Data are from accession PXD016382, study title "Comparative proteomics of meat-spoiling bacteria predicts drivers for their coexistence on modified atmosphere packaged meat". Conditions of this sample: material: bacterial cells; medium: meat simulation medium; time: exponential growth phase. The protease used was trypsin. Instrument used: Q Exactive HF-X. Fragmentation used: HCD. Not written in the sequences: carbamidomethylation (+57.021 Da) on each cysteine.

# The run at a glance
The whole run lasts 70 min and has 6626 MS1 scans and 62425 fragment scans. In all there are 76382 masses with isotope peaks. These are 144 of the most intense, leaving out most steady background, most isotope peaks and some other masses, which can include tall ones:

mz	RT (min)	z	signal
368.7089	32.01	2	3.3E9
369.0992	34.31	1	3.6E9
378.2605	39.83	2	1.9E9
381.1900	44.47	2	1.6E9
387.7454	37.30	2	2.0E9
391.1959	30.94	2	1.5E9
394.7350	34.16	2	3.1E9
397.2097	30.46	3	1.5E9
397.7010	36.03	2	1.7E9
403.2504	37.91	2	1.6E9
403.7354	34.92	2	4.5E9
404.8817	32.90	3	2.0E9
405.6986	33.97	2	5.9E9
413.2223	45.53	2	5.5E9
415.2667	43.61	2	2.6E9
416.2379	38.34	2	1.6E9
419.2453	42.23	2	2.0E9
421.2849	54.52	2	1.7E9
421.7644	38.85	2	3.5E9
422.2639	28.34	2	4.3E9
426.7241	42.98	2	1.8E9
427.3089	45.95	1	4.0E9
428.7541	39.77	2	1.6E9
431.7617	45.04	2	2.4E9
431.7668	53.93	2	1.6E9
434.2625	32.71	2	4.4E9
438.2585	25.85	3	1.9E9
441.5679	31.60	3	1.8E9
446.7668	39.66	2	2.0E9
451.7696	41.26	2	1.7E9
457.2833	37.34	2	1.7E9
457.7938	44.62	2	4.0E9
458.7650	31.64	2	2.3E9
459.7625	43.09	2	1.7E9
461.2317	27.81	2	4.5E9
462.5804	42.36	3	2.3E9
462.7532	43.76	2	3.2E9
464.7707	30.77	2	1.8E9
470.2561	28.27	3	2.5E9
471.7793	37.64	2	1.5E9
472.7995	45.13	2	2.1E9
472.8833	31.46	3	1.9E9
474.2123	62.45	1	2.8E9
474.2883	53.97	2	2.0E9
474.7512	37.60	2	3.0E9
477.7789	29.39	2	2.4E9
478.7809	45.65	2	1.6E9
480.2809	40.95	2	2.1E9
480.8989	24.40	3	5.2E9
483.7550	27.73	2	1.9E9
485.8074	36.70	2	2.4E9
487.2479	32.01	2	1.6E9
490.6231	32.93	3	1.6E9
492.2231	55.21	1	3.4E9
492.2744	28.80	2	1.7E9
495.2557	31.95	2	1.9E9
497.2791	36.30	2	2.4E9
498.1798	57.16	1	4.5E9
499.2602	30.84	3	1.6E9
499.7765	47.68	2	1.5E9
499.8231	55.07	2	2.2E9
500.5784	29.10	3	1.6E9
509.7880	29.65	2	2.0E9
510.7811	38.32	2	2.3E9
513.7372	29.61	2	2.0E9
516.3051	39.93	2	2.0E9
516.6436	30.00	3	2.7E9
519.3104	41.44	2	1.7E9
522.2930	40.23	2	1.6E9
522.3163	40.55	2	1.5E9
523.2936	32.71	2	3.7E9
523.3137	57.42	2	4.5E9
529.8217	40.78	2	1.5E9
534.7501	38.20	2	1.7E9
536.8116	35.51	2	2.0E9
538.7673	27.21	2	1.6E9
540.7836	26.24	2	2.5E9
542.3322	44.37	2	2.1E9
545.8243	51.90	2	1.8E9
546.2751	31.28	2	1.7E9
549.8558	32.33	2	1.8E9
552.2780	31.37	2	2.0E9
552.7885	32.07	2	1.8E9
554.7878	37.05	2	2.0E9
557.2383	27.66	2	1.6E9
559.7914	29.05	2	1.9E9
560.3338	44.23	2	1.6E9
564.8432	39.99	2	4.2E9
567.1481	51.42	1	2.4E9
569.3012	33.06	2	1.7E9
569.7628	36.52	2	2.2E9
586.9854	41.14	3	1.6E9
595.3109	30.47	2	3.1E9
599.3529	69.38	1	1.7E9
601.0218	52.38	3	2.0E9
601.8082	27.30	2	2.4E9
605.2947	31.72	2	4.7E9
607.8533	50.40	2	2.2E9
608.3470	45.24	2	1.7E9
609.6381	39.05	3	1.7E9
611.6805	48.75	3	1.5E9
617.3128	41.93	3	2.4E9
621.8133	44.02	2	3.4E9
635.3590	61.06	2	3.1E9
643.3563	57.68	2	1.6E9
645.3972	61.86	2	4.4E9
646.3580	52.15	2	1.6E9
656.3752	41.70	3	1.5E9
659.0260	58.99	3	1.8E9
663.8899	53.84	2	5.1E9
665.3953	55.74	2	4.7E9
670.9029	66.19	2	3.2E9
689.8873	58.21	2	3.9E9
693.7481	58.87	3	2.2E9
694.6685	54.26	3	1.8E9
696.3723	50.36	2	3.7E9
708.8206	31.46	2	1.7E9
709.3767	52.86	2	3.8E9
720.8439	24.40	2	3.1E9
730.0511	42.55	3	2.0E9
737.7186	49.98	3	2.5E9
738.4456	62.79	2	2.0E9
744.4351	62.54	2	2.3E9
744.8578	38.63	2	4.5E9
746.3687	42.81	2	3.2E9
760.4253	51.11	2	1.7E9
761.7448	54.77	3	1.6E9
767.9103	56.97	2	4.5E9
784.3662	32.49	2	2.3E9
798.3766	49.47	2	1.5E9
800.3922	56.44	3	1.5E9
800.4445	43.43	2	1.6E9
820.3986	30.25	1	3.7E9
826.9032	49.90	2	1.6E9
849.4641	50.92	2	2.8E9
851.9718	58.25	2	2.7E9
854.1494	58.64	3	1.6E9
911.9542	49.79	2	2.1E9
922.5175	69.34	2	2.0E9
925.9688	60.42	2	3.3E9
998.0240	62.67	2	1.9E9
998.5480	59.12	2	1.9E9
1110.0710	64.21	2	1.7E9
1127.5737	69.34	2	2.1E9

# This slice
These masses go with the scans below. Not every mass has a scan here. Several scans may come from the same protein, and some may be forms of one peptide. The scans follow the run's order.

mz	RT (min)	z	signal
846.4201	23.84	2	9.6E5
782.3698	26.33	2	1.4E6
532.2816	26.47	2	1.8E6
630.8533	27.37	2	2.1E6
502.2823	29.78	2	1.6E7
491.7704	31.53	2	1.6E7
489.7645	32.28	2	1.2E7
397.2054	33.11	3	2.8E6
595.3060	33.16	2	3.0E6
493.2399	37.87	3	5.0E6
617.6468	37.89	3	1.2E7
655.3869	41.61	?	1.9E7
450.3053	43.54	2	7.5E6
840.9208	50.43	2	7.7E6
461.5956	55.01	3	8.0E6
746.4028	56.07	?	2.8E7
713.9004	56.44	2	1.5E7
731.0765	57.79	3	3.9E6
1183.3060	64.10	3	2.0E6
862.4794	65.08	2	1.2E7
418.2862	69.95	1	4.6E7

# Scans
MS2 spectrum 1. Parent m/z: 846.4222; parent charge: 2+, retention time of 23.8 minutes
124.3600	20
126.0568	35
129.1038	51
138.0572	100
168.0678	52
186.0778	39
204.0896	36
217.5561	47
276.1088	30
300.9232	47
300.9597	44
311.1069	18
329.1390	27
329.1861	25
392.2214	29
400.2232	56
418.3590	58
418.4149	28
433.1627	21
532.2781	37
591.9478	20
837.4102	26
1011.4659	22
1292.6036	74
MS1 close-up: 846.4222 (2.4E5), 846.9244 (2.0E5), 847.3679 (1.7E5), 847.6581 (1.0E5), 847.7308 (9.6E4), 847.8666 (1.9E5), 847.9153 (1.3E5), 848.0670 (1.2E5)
Fragment annotation:
- 129.1038: y1-H2O
- 329.1861: b3
- 392.2214: y4
- 400.2232: b4
- 837.4102: prec-H2O(2+)
- 1292.6036: y13
Best hit: KAEAPNATAETSEASSK (tentative)

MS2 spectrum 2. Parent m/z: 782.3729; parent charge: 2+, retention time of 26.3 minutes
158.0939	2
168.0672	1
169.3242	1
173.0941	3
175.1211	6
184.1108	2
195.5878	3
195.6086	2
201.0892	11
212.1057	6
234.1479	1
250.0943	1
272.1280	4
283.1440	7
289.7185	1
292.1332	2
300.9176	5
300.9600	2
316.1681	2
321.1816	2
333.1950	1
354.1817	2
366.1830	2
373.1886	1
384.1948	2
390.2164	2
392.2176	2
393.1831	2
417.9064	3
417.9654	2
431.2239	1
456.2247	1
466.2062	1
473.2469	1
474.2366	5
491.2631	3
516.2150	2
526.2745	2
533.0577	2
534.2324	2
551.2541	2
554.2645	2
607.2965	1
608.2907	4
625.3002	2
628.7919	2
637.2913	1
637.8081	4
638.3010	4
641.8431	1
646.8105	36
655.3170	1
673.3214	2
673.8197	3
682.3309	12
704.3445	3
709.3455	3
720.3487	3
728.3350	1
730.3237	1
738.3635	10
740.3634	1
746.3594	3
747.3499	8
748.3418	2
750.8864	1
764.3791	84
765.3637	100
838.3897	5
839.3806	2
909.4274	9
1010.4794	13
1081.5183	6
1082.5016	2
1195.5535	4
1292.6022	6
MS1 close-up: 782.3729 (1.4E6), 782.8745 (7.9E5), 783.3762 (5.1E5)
Fragment annotation:
- 173.0941: a2
- 201.0892: b2
- 234.1479: y2
- 272.1280: b3
- 283.1440: int. APN
- 321.1816: y3
- 354.1817: int. APNA
- 384.1948: int. PNAT
- 392.2176: y4
- 466.2062: b5-NH3
- 554.2645: b6
- 608.2907: y6
- 637.8081: y13-H2O(2+)
- 638.3010: y13-NH3(2+)
- 646.8105: y13(2+)
- 655.3170: b7
- 673.3214: y14-H2O(2+)
- 673.8197: y14-NH3(2+)
- 682.3309: y14(2+)
- 709.3455: y7
- 838.3897: y8
- 909.4274: y9
- 1010.4794: y10
- 1081.5183: y11
- 1195.5535: y12
- 1292.6022: y13
Best hit: AEAPNATAETSEASSK (firm)

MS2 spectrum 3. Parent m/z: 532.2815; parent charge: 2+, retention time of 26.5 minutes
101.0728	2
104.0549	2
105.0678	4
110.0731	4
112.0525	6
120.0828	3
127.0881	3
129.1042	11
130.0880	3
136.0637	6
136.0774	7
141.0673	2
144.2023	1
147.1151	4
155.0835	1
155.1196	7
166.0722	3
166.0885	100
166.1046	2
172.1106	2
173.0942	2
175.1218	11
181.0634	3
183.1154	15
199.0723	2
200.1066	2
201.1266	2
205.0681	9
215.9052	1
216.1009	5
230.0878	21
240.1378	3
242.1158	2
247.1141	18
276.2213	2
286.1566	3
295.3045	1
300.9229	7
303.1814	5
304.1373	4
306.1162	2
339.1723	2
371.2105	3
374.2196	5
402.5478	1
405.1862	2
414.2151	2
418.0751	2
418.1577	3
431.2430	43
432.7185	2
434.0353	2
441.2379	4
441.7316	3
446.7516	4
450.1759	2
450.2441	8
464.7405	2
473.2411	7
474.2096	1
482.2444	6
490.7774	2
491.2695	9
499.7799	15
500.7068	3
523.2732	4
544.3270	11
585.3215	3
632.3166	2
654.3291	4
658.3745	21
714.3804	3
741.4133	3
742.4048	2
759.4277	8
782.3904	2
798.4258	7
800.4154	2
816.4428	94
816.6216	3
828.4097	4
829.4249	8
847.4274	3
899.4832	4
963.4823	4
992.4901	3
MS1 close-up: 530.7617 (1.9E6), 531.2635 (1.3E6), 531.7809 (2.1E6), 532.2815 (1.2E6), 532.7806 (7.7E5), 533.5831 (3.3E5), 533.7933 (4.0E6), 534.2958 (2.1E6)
Fragment annotation:
- 101.0728: imm(Q)
- 104.0549: imm(M)
- 172.1106: int. AQ-CO
- 175.1218: y1
- 183.1154: b2-CH4SO
- 200.1066: int. AQ
- 205.0681: int. M[Oxidation]G
- 216.1009: int. TN
- 240.1378: b3-CH4SO
- 247.1141: b2
- 286.1566: y2-NH3
- 303.1814: y2
- 304.1373: b3
- 306.1162: int. M[Oxidation]GT
- 371.2105: y7-H2O(2+)
- 374.2196: y3
- 405.1862: b4
- 414.2151: y4-NH3
- 431.2430: y4
- 450.2441: y9-CH4SO(2+)
- 473.2411: y9-H2O(2+)
- 482.2444: y9(2+)
- 499.7799: prec-CH4SO(2+)
- 544.3270: y5
- 632.3166: b6
- 658.3745: y6
- 741.4133: y7-H2O
- 759.4277: y7
- 798.4258: y8-H2O
- 816.4428: y8
- 899.4832: y9-CH4SO
- 963.4823: y9
Best hit: VM[Oxidation]GTNLGAQR with an M+1 precursor (firm)

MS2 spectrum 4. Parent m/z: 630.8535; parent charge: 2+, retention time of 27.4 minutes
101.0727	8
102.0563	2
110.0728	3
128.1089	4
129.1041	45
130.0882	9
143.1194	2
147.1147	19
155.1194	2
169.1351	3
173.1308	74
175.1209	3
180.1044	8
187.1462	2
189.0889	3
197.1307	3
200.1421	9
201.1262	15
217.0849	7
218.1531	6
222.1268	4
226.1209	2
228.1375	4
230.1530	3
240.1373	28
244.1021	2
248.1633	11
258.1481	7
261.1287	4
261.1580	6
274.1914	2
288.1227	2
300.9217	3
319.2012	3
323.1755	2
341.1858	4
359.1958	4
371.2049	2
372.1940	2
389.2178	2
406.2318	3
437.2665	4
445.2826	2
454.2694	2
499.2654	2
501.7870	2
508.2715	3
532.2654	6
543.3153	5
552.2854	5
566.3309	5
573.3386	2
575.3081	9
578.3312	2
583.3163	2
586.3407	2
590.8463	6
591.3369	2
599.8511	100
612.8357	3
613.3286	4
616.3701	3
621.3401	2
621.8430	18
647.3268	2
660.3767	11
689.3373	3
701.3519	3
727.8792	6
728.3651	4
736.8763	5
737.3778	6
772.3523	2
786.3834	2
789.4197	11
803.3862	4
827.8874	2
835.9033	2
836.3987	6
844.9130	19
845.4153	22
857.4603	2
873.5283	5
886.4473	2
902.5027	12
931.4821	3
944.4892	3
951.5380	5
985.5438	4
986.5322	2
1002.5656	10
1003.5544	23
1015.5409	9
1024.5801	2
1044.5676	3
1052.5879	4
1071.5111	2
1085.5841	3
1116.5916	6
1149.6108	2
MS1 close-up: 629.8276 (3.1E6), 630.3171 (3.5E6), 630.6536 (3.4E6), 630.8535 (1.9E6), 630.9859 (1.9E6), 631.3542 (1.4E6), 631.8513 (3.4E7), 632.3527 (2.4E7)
Fragment annotation:
- 101.0727: imm(Q)
- 102.0563: a1
- 129.1041: y1-H2O
- 130.0882: y1-NH3
- 147.1147: y1
- 200.1421: y2-H2O
- 201.1262: y2-NH3
- 218.1531: y2
- 230.1530: a2
- 240.1373: b2-H2O
- 258.1481: b2
- 341.1858: b3-H2O
- 359.1958: b3
- 445.2826: y4
- 454.2694: b4-H2O
- 566.3309: y10(2+)
- 573.3386: y5
- 583.3163: b5-H2O
- 621.8430: prec-H2O(2+)
- 660.3767: y6
- 789.4197: y7
- 902.5027: y8
- 985.5438: y9-H2O
- 986.5322: y9-NH3
- 1003.5544: y9
Best hit: EKTLESQNLAK (firm)

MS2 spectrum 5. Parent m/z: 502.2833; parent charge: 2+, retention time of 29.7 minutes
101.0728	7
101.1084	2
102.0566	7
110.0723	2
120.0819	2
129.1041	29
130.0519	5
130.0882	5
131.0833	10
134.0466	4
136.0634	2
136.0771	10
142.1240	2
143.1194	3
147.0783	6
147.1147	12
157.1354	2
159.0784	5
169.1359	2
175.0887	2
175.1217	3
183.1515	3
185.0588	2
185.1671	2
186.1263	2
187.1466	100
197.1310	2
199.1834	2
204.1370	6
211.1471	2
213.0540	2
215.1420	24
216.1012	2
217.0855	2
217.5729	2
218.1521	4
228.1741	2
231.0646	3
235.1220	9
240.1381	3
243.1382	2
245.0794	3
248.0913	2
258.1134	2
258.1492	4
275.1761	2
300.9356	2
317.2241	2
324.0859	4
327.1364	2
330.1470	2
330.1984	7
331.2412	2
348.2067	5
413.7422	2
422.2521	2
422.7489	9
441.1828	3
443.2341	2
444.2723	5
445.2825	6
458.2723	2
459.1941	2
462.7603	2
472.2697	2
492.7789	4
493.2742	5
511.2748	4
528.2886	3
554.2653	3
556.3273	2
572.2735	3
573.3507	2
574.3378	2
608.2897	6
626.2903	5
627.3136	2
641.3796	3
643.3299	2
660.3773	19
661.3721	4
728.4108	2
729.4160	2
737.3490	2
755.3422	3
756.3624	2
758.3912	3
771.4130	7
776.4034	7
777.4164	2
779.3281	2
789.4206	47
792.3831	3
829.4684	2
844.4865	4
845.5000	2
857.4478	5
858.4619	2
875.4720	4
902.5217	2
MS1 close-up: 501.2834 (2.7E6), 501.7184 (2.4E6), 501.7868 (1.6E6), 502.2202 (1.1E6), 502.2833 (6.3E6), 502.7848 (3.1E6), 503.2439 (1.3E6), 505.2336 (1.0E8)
Relative to scan 4, this peptide measures about 257.14 Da lighter. Shared peaks include that scan's y1, y2, y4, y6 and y7.
Fragment annotation:
- 101.0728: imm(Q)
- 101.1084: imm(K)
- 102.0566: imm(E)
- 129.1041: y1-H2O
- 130.0882: y1-NH3
- 147.1147: y1
- 187.1466: a2
- 197.1310: b2-H2O
- 215.1420: b2
- 216.1012: int. SQ
- 217.0855: int. ES
- 218.1521: y2
- 243.1382: int. LE
- 330.1470: int. SQN
- 331.2412: y3
- 443.2341: int. SQNL
- 445.2825: y4
- 493.2742: prec-H2O(2+)
- 660.3773: y6
- 771.4130: y7-H2O
- 789.4206: y7
- 857.4478: b8
Best hit: TLESQNLAK (good)

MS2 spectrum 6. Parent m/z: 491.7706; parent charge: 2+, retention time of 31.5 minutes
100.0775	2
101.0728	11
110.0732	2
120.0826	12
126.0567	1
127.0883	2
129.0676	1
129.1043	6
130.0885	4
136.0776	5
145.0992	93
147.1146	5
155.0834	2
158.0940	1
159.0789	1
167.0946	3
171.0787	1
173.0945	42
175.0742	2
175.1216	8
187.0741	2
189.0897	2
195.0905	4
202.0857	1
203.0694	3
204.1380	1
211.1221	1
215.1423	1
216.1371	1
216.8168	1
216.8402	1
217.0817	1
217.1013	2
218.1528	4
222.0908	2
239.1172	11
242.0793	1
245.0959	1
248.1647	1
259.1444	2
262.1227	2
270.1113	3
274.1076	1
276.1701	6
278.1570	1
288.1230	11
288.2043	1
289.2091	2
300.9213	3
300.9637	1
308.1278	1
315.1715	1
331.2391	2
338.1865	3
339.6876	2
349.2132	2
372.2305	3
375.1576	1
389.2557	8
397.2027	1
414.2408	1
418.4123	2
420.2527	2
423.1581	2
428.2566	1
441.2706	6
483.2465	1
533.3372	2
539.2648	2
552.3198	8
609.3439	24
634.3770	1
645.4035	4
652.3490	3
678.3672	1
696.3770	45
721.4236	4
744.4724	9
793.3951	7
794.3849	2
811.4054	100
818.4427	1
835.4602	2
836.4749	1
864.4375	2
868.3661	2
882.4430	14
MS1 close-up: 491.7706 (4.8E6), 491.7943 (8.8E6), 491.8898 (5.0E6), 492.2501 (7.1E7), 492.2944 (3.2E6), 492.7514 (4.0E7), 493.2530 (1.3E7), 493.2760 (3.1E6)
Fragment annotation:
- 120.0826: imm(F)
- 129.1043: y1-H2O
- 130.0885: y1-NH3
- 147.1146: y1
- 245.0959: b2-NH3
- 248.1647: y2
- 262.1227: b2
- 349.2132: y3
- 420.2527: y4
- 533.3372: y5
- 634.3770: y6
- 721.4236: y7
- 818.4427: y8-NH3
- 835.4602: y8
Best hit: FNSTIATTK (good)

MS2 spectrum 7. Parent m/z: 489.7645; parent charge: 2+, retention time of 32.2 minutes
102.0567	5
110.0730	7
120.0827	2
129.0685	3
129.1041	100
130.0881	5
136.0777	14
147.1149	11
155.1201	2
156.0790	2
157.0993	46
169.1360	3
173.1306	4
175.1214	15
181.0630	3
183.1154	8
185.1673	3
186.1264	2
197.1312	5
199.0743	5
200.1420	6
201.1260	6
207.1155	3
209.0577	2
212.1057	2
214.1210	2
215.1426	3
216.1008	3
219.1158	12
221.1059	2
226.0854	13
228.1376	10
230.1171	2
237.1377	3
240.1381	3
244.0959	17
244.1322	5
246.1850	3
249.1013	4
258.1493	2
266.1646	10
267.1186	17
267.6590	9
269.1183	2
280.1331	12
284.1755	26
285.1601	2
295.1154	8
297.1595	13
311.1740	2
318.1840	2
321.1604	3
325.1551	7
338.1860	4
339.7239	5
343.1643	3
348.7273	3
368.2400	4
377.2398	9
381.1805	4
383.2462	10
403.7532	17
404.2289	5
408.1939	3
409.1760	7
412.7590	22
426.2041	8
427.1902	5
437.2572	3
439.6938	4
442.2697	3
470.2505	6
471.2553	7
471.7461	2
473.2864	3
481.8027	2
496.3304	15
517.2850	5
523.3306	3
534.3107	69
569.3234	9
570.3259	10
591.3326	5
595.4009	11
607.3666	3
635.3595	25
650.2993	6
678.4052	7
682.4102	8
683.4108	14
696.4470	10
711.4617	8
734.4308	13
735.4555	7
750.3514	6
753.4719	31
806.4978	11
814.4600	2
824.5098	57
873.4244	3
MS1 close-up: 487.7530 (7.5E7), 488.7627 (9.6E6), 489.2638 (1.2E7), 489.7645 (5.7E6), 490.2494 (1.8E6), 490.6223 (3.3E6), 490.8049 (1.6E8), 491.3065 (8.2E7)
Fragment annotation:
- 102.0567: a1
- 136.0777: imm(Y)
- 175.1214: y1
- 216.1008: a2
- 226.0854: b2-H2O
- 244.0959: b2
- 267.6590: y4(2+)
- 318.1840: y5(2+)
- 321.1604: y2-NH3
- 325.1551: b3-H2O
- 338.1860: y2
- 343.1643: b3
- 426.2041: b4-H2O
- 427.1902: b4-NH3
- 437.2572: y3
- 517.2850: y4-NH3
- 534.3107: y4
- 635.3595: y5
- 734.4308: y6
Best hit: ENVTPVYR with an M+1 precursor (firm)

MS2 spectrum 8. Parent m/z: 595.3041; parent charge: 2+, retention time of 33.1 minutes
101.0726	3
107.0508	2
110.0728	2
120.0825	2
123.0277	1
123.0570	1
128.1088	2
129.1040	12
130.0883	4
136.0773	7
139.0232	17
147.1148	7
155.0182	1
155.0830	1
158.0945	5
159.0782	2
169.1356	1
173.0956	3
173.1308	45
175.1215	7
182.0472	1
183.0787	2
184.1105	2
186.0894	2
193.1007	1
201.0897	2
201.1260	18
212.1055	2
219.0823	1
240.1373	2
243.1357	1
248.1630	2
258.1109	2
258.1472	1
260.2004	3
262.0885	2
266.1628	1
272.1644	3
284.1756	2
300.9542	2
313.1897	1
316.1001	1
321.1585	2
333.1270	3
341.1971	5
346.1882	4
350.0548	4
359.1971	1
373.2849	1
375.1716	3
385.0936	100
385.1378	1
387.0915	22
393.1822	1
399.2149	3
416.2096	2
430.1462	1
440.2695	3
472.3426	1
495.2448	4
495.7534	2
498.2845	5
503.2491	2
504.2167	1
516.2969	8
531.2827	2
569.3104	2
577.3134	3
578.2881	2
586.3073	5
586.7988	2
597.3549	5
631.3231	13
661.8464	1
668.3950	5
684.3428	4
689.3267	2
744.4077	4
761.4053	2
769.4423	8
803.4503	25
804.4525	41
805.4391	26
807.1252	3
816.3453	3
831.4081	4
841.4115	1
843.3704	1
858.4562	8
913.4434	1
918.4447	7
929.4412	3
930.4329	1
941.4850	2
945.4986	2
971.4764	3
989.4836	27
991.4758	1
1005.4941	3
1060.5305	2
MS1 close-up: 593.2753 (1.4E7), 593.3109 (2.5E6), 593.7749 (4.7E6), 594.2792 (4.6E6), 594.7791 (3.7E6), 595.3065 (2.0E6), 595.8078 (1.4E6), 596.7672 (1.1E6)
Fragment annotation:
- 110.0728: imm(H)
- 120.0825: imm(F)
- 129.1040: y1-H2O
- 130.0883: y1-NH3
- 147.1148: y1
- 173.1308: a2
- 201.1260: b2
- 240.1373: int. VAS-H2O
- 258.1472: int. VAS
- 266.1628: y2-H2O
- 272.1644: b3
- 284.1756: y2
- 341.1971: y3
- 359.1971: b4
- 416.2096: y7(2+)
- 440.2695: y4
- 495.2448: y9(2+)
- 569.3104: y5
- 684.3428: y6
- 831.4081: y7
- 918.4447: y8
- 971.4764: y9-H2O
- 989.4836: y9
Best hit: TVASFDEVGHK (firm)

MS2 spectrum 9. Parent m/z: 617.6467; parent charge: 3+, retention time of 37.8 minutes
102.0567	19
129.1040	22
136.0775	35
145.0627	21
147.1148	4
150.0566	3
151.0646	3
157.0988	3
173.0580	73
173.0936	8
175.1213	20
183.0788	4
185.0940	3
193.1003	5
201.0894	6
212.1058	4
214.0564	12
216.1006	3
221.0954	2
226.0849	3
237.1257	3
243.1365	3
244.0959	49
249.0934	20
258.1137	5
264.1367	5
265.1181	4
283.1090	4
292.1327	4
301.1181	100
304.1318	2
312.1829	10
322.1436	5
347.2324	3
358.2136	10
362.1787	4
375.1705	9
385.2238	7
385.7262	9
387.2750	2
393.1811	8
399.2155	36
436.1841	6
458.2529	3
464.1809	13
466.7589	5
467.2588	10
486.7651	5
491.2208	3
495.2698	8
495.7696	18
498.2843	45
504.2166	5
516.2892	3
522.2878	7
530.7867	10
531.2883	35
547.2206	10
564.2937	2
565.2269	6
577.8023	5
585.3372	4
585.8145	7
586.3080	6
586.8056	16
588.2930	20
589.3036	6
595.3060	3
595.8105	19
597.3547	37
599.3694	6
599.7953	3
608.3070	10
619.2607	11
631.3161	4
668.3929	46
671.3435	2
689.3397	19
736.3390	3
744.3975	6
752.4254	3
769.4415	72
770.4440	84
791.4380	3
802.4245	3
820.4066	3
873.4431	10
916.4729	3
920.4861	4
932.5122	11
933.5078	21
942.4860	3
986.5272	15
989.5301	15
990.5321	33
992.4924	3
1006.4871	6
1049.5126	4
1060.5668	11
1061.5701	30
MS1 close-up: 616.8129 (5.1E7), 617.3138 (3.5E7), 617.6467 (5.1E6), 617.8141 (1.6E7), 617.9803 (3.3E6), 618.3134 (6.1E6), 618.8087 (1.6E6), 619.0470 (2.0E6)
Fragment annotation:
- 136.0775: imm(Y)
- 175.1213: y1
- 399.2155: y3-H2O
- 588.2930: y5
- 671.3435: b6
- 689.3397: y6
- 802.4245: y7
- 916.4729: y8
- 1049.5126: b9
Best hit: AKDQLDYTNLTGNNQR (tentative)
Further peaks fit a co-eluting peptide: TM[Oxidation]IELDGTPNK (2+, m/z 617.81): y1 147.1148, b2 249.0934, y3 358.2136, b3 362.1787, b4 491.2208, y6 631.3161, y7 744.3975, y8 873.4431, y9 986.5272

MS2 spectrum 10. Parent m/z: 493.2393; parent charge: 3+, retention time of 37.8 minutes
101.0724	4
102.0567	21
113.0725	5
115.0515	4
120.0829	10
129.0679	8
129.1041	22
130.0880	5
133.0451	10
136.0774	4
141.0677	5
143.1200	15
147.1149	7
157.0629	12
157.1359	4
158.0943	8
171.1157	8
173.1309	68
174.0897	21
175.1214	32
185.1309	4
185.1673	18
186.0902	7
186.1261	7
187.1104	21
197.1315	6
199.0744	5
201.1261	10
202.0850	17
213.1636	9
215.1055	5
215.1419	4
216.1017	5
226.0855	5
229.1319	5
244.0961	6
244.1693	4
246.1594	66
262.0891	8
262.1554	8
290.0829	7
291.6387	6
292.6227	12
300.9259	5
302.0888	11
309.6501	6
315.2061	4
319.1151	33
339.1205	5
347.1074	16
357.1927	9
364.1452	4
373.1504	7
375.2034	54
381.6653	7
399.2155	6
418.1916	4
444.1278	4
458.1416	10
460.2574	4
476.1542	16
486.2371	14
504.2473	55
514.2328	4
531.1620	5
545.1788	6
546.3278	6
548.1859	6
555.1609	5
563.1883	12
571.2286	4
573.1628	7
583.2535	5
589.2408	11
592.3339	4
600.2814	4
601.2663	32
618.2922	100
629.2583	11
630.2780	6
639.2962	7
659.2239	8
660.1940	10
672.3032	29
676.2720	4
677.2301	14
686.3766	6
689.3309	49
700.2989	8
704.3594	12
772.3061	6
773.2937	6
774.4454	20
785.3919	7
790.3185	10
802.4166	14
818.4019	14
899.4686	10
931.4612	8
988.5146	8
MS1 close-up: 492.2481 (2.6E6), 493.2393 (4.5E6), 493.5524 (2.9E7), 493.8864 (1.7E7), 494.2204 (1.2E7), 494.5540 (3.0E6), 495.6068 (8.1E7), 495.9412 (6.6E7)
Fragment annotation:
- 102.0567: imm(E)
- 120.0829: imm(F)
- 133.0451: imm(C(cam))
- 158.0943: y1-NH3
- 173.1309: a2
- 175.1214: y1
- 201.1261: b2
- 262.1554: y2
- 399.2155: y3
- 639.2962: y11(2+)
- 704.3594: y6
- 818.4019: y7
- 988.5146: y9
Best hit: SICEGLNGTFHSR (firm)

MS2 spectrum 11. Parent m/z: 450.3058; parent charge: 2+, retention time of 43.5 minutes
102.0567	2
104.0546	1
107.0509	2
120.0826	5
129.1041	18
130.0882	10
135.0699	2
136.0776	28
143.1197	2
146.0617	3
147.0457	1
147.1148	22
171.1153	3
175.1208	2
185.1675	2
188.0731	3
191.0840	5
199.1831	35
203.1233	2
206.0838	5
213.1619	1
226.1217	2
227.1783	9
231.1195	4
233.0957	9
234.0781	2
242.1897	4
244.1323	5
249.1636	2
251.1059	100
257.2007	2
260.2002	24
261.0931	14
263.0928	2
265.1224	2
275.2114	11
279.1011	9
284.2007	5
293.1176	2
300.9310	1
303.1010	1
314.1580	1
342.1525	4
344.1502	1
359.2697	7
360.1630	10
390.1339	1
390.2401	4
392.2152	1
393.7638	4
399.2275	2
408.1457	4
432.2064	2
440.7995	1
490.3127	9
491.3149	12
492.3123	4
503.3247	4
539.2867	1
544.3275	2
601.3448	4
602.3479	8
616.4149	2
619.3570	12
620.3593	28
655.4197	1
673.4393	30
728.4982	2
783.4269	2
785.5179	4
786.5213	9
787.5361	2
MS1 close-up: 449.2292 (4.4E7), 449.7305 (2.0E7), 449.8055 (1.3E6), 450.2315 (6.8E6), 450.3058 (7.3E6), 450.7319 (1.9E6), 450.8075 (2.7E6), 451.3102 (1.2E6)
Fragment annotation:
- 129.1041: y1-H2O
- 130.0882: y1-NH3
- 147.1148: y1
- 199.1831: a2
- 227.1783: b2
- 257.2007: y2-H2O
- 275.2114: y2
- 284.2007: b3
- 390.2401: y3
- 393.7638: y7(2+)
- 399.2275: int. GLLD
- 503.3247: y4
- 616.4149: y5
- 655.4197: y6-H2O
- 673.4393: y6
- 786.5213: y7
Best hit: LLGLLDKK (firm)
Further peaks fit a co-eluting peptide: DYEMVLK (2+, m/z 449.23): y2 260.2002, b2 279.1011, y3 359.2697, b3 408.1457, y4 490.3127, y5 619.3570

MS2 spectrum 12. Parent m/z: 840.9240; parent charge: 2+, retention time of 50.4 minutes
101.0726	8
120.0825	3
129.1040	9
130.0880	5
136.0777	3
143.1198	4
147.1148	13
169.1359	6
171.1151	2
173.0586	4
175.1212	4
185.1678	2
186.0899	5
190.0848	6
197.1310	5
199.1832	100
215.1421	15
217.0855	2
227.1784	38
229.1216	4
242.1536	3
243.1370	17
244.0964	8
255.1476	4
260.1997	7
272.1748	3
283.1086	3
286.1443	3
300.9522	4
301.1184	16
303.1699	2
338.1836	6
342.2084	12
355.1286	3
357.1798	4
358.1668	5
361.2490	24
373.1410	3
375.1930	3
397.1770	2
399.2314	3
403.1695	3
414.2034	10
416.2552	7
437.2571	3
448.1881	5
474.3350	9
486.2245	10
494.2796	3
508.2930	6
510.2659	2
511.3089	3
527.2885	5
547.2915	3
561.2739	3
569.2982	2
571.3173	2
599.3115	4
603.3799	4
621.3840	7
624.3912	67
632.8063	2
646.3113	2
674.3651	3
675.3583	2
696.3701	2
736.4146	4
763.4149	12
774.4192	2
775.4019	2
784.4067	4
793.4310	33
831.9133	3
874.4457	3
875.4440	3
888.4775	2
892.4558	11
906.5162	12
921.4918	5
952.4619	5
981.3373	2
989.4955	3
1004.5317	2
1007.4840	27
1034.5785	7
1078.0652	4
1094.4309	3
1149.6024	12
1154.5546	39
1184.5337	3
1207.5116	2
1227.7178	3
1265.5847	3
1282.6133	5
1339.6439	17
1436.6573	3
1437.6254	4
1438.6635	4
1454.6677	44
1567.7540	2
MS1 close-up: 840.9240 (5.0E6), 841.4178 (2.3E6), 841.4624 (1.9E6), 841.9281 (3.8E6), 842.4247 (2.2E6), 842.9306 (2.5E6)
Fragment annotation:
- 101.0726: imm(Q)
- 120.0825: imm(F)
- 129.1040: y1-H2O
- 130.0880: y1-NH3
- 147.1148: y1
- 173.0586: int. DG
- 186.0899: int. GQ
- 197.1310: int. IT-H2O
- 199.1832: a2
- 215.1421: int. IT
- 227.1784: b2
- 229.1216: int. ID
- 243.1370: int. EI
- 260.1997: y2
- 286.1443: int. IDG
- 301.1184: int. DGQ
- 342.2084: b3
- 361.2490: y3
- 399.2314: b4
- 403.1695: int. CEI
- 414.2034: int. IDGQ
- 448.1881: int. DGQF
- 474.3350: y4
- 510.2659: b5-NH3
- 527.2885: b5
- 603.3799: y5
- 632.8063: y10-H2O(2+)
- 674.3651: b6
- 763.4149: y6
- 831.9133: prec-H2O(2+)
- 874.4457: y7-H2O
- 875.4440: y7-H2O M+1
- 892.4558: y7
- 1007.4840: y8
- 1154.5546: y9
- 1207.5116: b10
- 1265.5847: y10-NH3
- 1282.6133: y10
- 1339.6439: y11
- 1436.6573: y12-H2O
- 1454.6677: y12
- 1567.7540: y13
Best hit: IIDGQFDECEITLK (firm)

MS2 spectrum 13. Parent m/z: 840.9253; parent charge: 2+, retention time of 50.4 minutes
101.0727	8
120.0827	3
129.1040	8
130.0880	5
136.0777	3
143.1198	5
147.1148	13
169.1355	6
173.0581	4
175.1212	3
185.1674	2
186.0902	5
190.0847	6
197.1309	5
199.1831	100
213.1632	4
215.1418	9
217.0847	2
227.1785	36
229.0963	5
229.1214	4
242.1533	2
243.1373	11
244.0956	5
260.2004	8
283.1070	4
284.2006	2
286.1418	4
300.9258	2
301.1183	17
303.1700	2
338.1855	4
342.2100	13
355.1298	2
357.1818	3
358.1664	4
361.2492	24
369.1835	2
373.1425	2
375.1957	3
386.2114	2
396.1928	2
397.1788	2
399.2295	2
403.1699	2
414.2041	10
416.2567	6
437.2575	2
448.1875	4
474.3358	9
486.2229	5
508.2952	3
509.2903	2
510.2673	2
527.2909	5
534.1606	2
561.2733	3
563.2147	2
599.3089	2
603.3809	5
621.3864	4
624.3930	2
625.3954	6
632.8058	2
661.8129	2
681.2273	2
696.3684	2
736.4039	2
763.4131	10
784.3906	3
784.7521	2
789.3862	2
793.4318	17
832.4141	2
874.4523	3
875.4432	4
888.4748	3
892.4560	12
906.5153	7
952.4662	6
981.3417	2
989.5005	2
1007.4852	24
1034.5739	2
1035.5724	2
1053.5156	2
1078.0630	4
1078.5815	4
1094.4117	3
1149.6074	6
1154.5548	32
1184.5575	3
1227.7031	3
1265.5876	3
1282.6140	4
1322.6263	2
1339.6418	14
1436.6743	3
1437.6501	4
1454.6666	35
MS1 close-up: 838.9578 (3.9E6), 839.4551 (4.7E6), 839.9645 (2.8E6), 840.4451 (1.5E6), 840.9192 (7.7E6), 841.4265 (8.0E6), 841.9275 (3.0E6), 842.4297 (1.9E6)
The same precursor as scan 12 and at about the same time. The peaks in common include that scan's y5, y6, y7, y8, y9, y10, y11 and y12.
Fragment annotation:
- 101.0727: imm(Q)
- 120.0827: imm(F)
- 129.1040: y1-H2O
- 130.0880: y1-NH3
- 147.1148: y1
- 173.0581: int. DG
- 186.0902: int. GQ
- 197.1309: int. IT-H2O
- 199.1831: a2
- 215.1418: int. IT
- 227.1785: b2
- 229.1214: int. ID
- 243.1373: int. EI
- 260.2004: y2
- 286.1418: int. IDG
- 301.1183: int. DGQ
- 342.2100: b3
- 361.2492: y3
- 399.2295: b4
- 403.1699: int. CEI
- 414.2041: int. IDGQ
- 448.1875: int. DGQF
- 474.3358: y4
- 510.2673: b5-NH3
- 527.2909: b5
- 534.1606: int. DECE
- 603.3809: y5
- 632.8058: y10-H2O(2+)
- 661.8129: y11-NH3(2+)
- 763.4131: y6
- 789.3862: b7
- 832.4141: prec-NH3(2+)
- 874.4523: y7-H2O
- 892.4560: y7
- 1007.4852: y8
- 1154.5548: y9
- 1265.5876: y10-NH3
- 1282.6140: y10
- 1339.6418: y11
- 1437.6501: y12-NH3
- 1454.6666: y12
Best hit: IIDGQFDECEITLK (firm)

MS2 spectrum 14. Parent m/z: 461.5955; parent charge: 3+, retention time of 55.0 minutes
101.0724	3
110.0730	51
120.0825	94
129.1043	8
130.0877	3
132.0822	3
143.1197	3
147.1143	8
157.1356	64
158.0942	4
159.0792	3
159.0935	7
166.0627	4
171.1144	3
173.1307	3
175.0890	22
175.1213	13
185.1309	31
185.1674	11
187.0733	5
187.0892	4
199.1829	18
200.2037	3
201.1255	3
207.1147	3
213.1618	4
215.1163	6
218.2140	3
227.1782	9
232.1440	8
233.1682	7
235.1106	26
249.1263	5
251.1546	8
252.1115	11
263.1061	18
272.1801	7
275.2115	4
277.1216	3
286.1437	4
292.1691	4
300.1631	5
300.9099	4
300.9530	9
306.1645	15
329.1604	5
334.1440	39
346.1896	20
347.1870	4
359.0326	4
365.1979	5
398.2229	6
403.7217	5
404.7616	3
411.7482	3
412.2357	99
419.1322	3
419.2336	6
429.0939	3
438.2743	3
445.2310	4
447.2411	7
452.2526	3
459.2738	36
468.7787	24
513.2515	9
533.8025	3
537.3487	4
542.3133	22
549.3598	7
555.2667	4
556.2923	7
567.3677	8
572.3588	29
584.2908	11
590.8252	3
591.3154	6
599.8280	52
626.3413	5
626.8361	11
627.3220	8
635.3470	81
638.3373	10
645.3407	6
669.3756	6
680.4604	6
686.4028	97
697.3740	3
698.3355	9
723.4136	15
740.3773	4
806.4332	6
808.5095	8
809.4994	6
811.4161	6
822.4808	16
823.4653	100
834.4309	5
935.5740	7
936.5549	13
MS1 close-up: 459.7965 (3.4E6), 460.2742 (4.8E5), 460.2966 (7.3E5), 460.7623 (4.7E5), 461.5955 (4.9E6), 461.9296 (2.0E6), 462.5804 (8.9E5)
Fragment annotation:
- 110.0730: imm(H)
- 120.0825: imm(F)
- 157.1356: a2
- 158.0942: y1-NH3
- 159.0792: int. AD-CO
- 175.1213: y1
- 185.1309: b2
- 187.0733: int. AD
- 199.1829: int. LI-CO
- 215.1163: y2-NH3
- 227.1782: int. LI
- 232.1440: y2
- 235.1106: int. DF-CO
- 251.1546: int. IH
- 252.1115: int. HN
- 263.1061: int. DF
- 300.1631: b3
- 329.1604: y3-NH3
- 334.1440: int. ADF
- 346.1896: y3
- 365.1979: int. IHN
- 398.2229: int. FIH
- 403.7217: y7-NH3(2+)
- 412.2357: y7(2+)
- 459.2738: y4
- 468.7787: y8(2+)
- 513.2515: int. DFIH
- 533.8025: y9-NH3(2+)
- 542.3133: y9(2+)
- 572.3588: y5
- 590.8252: y10-H2O(2+)
- 591.3154: y10-NH3(2+)
- 599.8280: y10(2+)
- 626.3413: y11-H2O(2+)
- 626.8361: y11-NH3(2+)
- 635.3470: y11(2+)
- 669.3756: y6-NH3
- 686.4028: y6
- 697.3740: b6
- 806.4332: y7-NH3
- 811.4161: b7
- 823.4653: y7
- 936.5549: y8
Best hit: IADFIHNLINGR (firm)

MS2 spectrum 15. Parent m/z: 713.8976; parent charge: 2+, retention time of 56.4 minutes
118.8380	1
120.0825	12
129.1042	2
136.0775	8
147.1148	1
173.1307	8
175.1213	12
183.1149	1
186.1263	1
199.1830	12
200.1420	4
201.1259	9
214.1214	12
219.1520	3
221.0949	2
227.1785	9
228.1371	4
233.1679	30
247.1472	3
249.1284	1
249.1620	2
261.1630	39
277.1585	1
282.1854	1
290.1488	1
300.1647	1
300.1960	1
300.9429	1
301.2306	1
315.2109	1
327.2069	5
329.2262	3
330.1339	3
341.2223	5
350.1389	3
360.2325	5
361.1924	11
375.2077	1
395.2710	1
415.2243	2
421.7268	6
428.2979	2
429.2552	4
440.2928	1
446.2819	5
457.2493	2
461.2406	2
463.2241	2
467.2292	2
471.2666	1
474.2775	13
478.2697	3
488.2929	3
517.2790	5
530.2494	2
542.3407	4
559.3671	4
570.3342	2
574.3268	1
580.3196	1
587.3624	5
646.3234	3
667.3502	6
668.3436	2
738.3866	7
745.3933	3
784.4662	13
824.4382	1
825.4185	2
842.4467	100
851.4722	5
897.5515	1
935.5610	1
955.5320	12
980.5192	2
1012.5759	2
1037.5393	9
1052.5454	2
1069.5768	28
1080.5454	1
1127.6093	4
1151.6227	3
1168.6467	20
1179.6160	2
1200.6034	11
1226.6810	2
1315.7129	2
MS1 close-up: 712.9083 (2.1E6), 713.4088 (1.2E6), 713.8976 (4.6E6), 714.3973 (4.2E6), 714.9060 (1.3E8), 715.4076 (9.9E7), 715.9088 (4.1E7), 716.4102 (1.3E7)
Fragment annotation:
- 136.0775: imm(Y)
- 175.1213: y1
- 199.1830: a2
- 227.1785: b2
- 429.2552: b4-H2O
- 467.2292: y3
- 580.3196: y4
- 667.3502: y5
- 738.3866: y6
- 851.4722: y7
- 980.5192: y8
- 1037.5393: y9
- 1200.6034: y10
Best hit: LLYGELASLYER (good)

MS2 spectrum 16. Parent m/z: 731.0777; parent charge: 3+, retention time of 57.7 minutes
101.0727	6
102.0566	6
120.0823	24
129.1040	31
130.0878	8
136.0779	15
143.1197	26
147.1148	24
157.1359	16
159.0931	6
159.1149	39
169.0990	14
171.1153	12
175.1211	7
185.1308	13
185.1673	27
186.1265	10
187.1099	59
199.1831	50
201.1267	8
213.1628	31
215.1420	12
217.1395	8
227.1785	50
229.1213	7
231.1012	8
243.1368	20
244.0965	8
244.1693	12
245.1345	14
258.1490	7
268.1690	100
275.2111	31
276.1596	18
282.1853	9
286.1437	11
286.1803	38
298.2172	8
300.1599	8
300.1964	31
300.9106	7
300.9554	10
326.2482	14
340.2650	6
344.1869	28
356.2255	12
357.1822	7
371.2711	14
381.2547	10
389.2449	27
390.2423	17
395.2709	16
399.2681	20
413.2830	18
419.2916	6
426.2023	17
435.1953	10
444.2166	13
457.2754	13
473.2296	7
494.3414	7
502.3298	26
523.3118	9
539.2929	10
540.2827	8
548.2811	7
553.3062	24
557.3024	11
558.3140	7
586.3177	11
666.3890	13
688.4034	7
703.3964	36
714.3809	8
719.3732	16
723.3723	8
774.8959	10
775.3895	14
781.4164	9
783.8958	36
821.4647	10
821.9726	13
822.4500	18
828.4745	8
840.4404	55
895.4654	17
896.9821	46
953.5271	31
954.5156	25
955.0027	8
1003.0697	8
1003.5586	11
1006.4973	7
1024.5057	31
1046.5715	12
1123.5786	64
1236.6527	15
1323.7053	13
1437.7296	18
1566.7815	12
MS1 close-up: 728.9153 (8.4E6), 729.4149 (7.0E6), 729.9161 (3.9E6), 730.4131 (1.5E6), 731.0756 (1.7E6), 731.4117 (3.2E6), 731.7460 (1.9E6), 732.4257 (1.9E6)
Fragment annotation:
- 102.0566: imm(E)
- 129.1040: y1-H2O
- 130.0878: y1-NH3
- 136.0779: imm(Y)
- 147.1148: y1
- 159.1149: a2
- 169.0990: b2-H2O
- 185.1673: int. VL-CO
- 187.1099: b2
- 199.1831: int. LL-CO
- 201.1267: int. SI
- 213.1628: int. VL
- 215.1420: int. IE-CO
- 227.1785: int. LL
- 229.1213: int. VE
- 243.1368: int. IE
- 244.0965: int. EN
- 268.1690: b3-H2O
- 275.2111: y2
- 282.1853: int. SVL-H2O
- 286.1803: b3
- 300.1964: int. SVL
- 326.2482: int. VLL
- 340.2650: int. LLI
- 356.2255: int. LIE
- 357.1822: int. IEN
- 371.2711: a4
- 381.2547: b4-H2O
- 390.2423: y3
- 399.2681: b4
- 413.2830: int. SVLL
- 444.2166: int. IENS
- 494.3414: b5-H2O
- 553.3062: y4
- 666.3890: y5
- 719.3732: y12(2+)
- 774.8959: y13-H2O(2+)
- 775.3895: y13-NH3(2+)
- 781.4164: y6
- 783.8958: y13(2+)
- 840.4404: y14(2+)
- 895.4654: y7
- 896.9821: y15(2+)
- 953.5271: y16(2+)
- 1003.0697: y17(2+)
- 1006.4973: y8-H2O
- 1024.5057: y8
- 1046.5715: y18(2+)
- 1123.5786: y9
- 1236.6527: y10
- 1323.7053: y11
- 1437.7296: y12
- 1566.7815: y13
Best hit: VSVLLIENSIVENDIYDKK (firm)

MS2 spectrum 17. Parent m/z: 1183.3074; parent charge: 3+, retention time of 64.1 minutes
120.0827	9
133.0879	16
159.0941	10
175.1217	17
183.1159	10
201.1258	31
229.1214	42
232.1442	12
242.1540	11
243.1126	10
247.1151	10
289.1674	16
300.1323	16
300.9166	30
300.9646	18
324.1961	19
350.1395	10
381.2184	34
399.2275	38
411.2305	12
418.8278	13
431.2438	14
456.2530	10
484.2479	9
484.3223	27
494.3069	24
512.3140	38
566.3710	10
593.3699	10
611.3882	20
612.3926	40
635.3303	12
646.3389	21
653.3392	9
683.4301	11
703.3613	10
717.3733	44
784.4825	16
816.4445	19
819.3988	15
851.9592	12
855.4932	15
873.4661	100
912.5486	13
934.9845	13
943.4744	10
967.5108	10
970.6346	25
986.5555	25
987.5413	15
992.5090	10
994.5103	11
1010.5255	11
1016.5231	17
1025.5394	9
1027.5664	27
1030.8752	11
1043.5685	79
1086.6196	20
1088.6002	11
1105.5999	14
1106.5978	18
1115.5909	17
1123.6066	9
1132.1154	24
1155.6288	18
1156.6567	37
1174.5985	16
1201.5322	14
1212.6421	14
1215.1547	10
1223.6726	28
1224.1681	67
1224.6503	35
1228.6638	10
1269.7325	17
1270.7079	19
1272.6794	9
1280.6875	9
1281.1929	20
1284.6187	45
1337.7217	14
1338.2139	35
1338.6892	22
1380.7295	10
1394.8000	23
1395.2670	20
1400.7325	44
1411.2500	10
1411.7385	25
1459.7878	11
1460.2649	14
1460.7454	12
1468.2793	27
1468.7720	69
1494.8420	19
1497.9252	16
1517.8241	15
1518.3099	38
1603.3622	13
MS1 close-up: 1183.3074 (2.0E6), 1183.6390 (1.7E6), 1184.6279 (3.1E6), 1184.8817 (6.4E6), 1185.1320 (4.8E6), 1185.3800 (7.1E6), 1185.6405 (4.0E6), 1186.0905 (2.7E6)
Fragment annotation:
- 120.0827: imm(F)
- 159.0941: imm(W)
- 175.1217: y1
- 201.1258: a2
- 229.1214: b2
- 232.1442: y2
- 324.1961: b3-H2O
- 381.2184: b4-H2O
- 399.2275: b4
- 431.2438: y4
- 484.3223: a5
- 494.3069: b5-H2O
- 512.3140: b5
- 593.3699: b6-H2O
- 611.3882: b6
- 612.3926: b6 M+1
- 646.3389: y6
- 717.3733: y7
- 816.4445: y8
- 873.4661: y9
- 986.5555: y10
- 987.5413: b9
- 1043.5685: y11
- 1156.6567: y12
- 1215.1547: y24-NH3(2+)
- 1223.6726: y24(2+)
- 1224.1681: y24(2+) M+1
- 1269.7325: y13
- 1272.6794: b24-NH3(2+)
- 1280.6875: y25(2+)
- 1281.1929: b24(2+)
- 1337.7217: b25(2+)
- 1338.2139: y26(2+)
- 1411.7385: y27(2+)
- 1460.2649: y28-NH3(2+)
- 1468.7720: y28(2+)
- 1518.3099: y29(2+)
- 1603.3622: y31(2+)
Best hit: EVLGLVNFN[Deamidated]NPSPLAAHSETWLLGIGVASQAQGR with an M+1 precursor (fair); EVLGLVNFNNPSPLAAHSETWLLGIGVASQAQGR with an M+2 precursor (speculative); EVLGLVNFNN[Deamidated]PSPLAAHSETWLLGIGVASQAQGR with an M+1 precursor (speculative); EVLGLVN[Deamidated]FNNPSPLAAHSETWLLGIGVASQAQGR with an M+1 precursor (speculative)
The 1 Da shift has two readings: isotope or deamidation.

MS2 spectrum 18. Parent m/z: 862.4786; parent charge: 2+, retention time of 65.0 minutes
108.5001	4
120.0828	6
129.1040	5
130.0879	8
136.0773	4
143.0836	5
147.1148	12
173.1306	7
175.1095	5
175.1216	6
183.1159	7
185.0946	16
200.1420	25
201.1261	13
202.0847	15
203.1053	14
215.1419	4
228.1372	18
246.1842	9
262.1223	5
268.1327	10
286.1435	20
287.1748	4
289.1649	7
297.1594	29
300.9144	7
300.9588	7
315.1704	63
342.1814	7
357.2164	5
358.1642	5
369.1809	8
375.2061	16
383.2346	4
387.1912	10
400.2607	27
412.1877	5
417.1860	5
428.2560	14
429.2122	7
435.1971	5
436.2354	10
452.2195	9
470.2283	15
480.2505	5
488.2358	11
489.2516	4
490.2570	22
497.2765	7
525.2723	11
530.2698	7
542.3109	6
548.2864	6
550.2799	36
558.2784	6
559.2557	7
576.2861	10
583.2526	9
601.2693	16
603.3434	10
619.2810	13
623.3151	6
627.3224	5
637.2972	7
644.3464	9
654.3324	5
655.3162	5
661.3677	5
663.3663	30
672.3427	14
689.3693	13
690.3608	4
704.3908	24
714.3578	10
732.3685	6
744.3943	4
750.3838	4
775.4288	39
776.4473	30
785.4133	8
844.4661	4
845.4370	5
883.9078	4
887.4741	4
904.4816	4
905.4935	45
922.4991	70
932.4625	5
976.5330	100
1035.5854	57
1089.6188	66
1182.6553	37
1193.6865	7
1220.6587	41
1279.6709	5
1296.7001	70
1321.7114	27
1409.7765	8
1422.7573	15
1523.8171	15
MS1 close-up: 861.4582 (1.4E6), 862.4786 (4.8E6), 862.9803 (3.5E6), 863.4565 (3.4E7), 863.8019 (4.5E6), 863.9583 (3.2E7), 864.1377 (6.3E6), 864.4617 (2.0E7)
Fragment annotation:
- 120.0828: imm(F)
- 129.1040: y1-H2O
- 130.0879: y1-NH3
- 147.1148: y1
- 173.1306: a2
- 183.1159: b2-H2O
- 201.1261: b2
- 246.1842: y2
- 287.1748: a3
- 297.1594: b3-H2O
- 315.1704: b3
- 342.1814: int. NIN
- 357.2164: y3-H2O
- 358.1642: int. IDE
- 375.2061: int. INF
- 400.2607: a4
- 428.2560: b4
- 429.2122: int. SNIN
- 489.2516: int. NINF
- 490.2570: y4
- 525.2723: b5-NH3
- 603.3434: y5
- 672.3427: b6-NH3
- 689.3693: b6
- 704.3908: y6
- 775.4288: y7
- 904.4816: y8-H2O
- 922.4991: y8
- 1035.5854: y9
- 1182.6553: y10
- 1279.6709: y11-NH3
- 1296.7001: y11
- 1409.7765: y12
- 1523.8171: y13
Best hit: ISNINFLFATIDEVK (firm)
Further peaks fit a co-eluting peptide: TTTTTMIAEILNFNR (2+, m/z 863.45): y1 175.1216, b2 203.1053, y2 289.1649, y3 436.2354, y4 550.2799, b6 637.2972, y5 663.3663, b7 750.3838, y6 776.4473, y7 905.4935, y8 976.5330, y9 1089.6188, y10 1220.6587, y11 1321.7114, y12 1422.7573

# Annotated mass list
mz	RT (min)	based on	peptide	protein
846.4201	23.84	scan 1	KAEAPNATAETSEASSK (uncertain)	HDIG domain-containing protein (A0AAW9JTQ0), if the peptide is right
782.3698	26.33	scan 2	AEAPNATAETSEASSK	HDIG domain-containing protein (A0AAW9JTQ0)
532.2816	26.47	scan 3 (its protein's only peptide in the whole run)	VM[Oxidation]GTNLGAQR with an M+1 precursor	GNAT family N-acetyltransferase (A0AAW9K860) (rests on one peptide)
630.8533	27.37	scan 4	EKTLESQNLAK	HDIG domain-containing protein (A0AAW9JTQ0)
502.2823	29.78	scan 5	TLESQNLAK	HDIG domain-containing protein (A0AAW9JTQ0)
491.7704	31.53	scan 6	FNSTIATTK	HDIG domain-containing protein (A0AAW9JTQ0)
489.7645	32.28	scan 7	ENVTPVYR with an M+1 precursor	HDIG domain-containing protein (A0AAW9JTQ0)
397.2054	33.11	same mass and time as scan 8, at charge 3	TVASFDEVGHK	Cysteine hydrolase family protein (A0AAW9JXX6)
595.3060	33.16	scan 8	TVASFDEVGHK	Cysteine hydrolase family protein (A0AAW9JXX6)
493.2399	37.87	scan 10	SICEGLNGTFHSR	HDIG domain-containing protein (A0AAW9JTQ0)
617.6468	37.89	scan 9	AKDQLDYTNLTGNNQR (uncertain)	HDIG domain-containing protein (A0AAW9JTQ0), if the peptide is right
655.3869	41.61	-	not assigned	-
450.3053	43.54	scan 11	LLGLLDKK	HDIG domain-containing protein (A0AAW9JTQ0)
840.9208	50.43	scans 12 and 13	IIDGQFDECEITLK	HDIG domain-containing protein (A0AAW9JTQ0)
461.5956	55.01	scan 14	IADFIHNLINGR	HDIG domain-containing protein (A0AAW9JTQ0)
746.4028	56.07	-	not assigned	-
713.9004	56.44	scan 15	LLYGELASLYER	Cysteine hydrolase family protein (A0AAW9JXX6)
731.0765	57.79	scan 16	VSVLLIENSIVENDIYDKK	HDIG domain-containing protein (A0AAW9JTQ0)
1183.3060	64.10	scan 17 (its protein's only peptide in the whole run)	EVLGLVNFN[Deamidated]NPSPLAAHSETWLLGIGVASQAQGR with an M+1 precursor (uncertain)	GNAT family N-acetyltransferase (A0AAW9K860) (rests on one peptide)
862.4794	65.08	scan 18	ISNINFLFATIDEVK	HDIG domain-containing protein (A0AAW9JTQ0)
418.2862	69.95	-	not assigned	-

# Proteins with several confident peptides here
- Scans 2, 4, 5, 6, 7, 10, 11, 12, 13, 14, 16 and 18: 11 peptides of HDIG domain-containing protein (RAK27_04860, A0AAW9JTQ0). These scans cover residues 63-105, 114-129, 216-234, 275-282, 664-689 and 697-709 of its 723 residues. Scans 1 and 9 may belong here too.
- Scans 3 and 17: 2 peptides of GNAT family N-acetyltransferase (RAK27_12330, A0AAW9K860). These scans cover residues 58-91 and 117-126 of its 159 residues.
- Scans 8 and 15: 2 peptides of Cysteine hydrolase family protein (RAK27_16045, A0AAW9JXX6). These scans cover residues 79-90 and 156-166 of its 181 residues.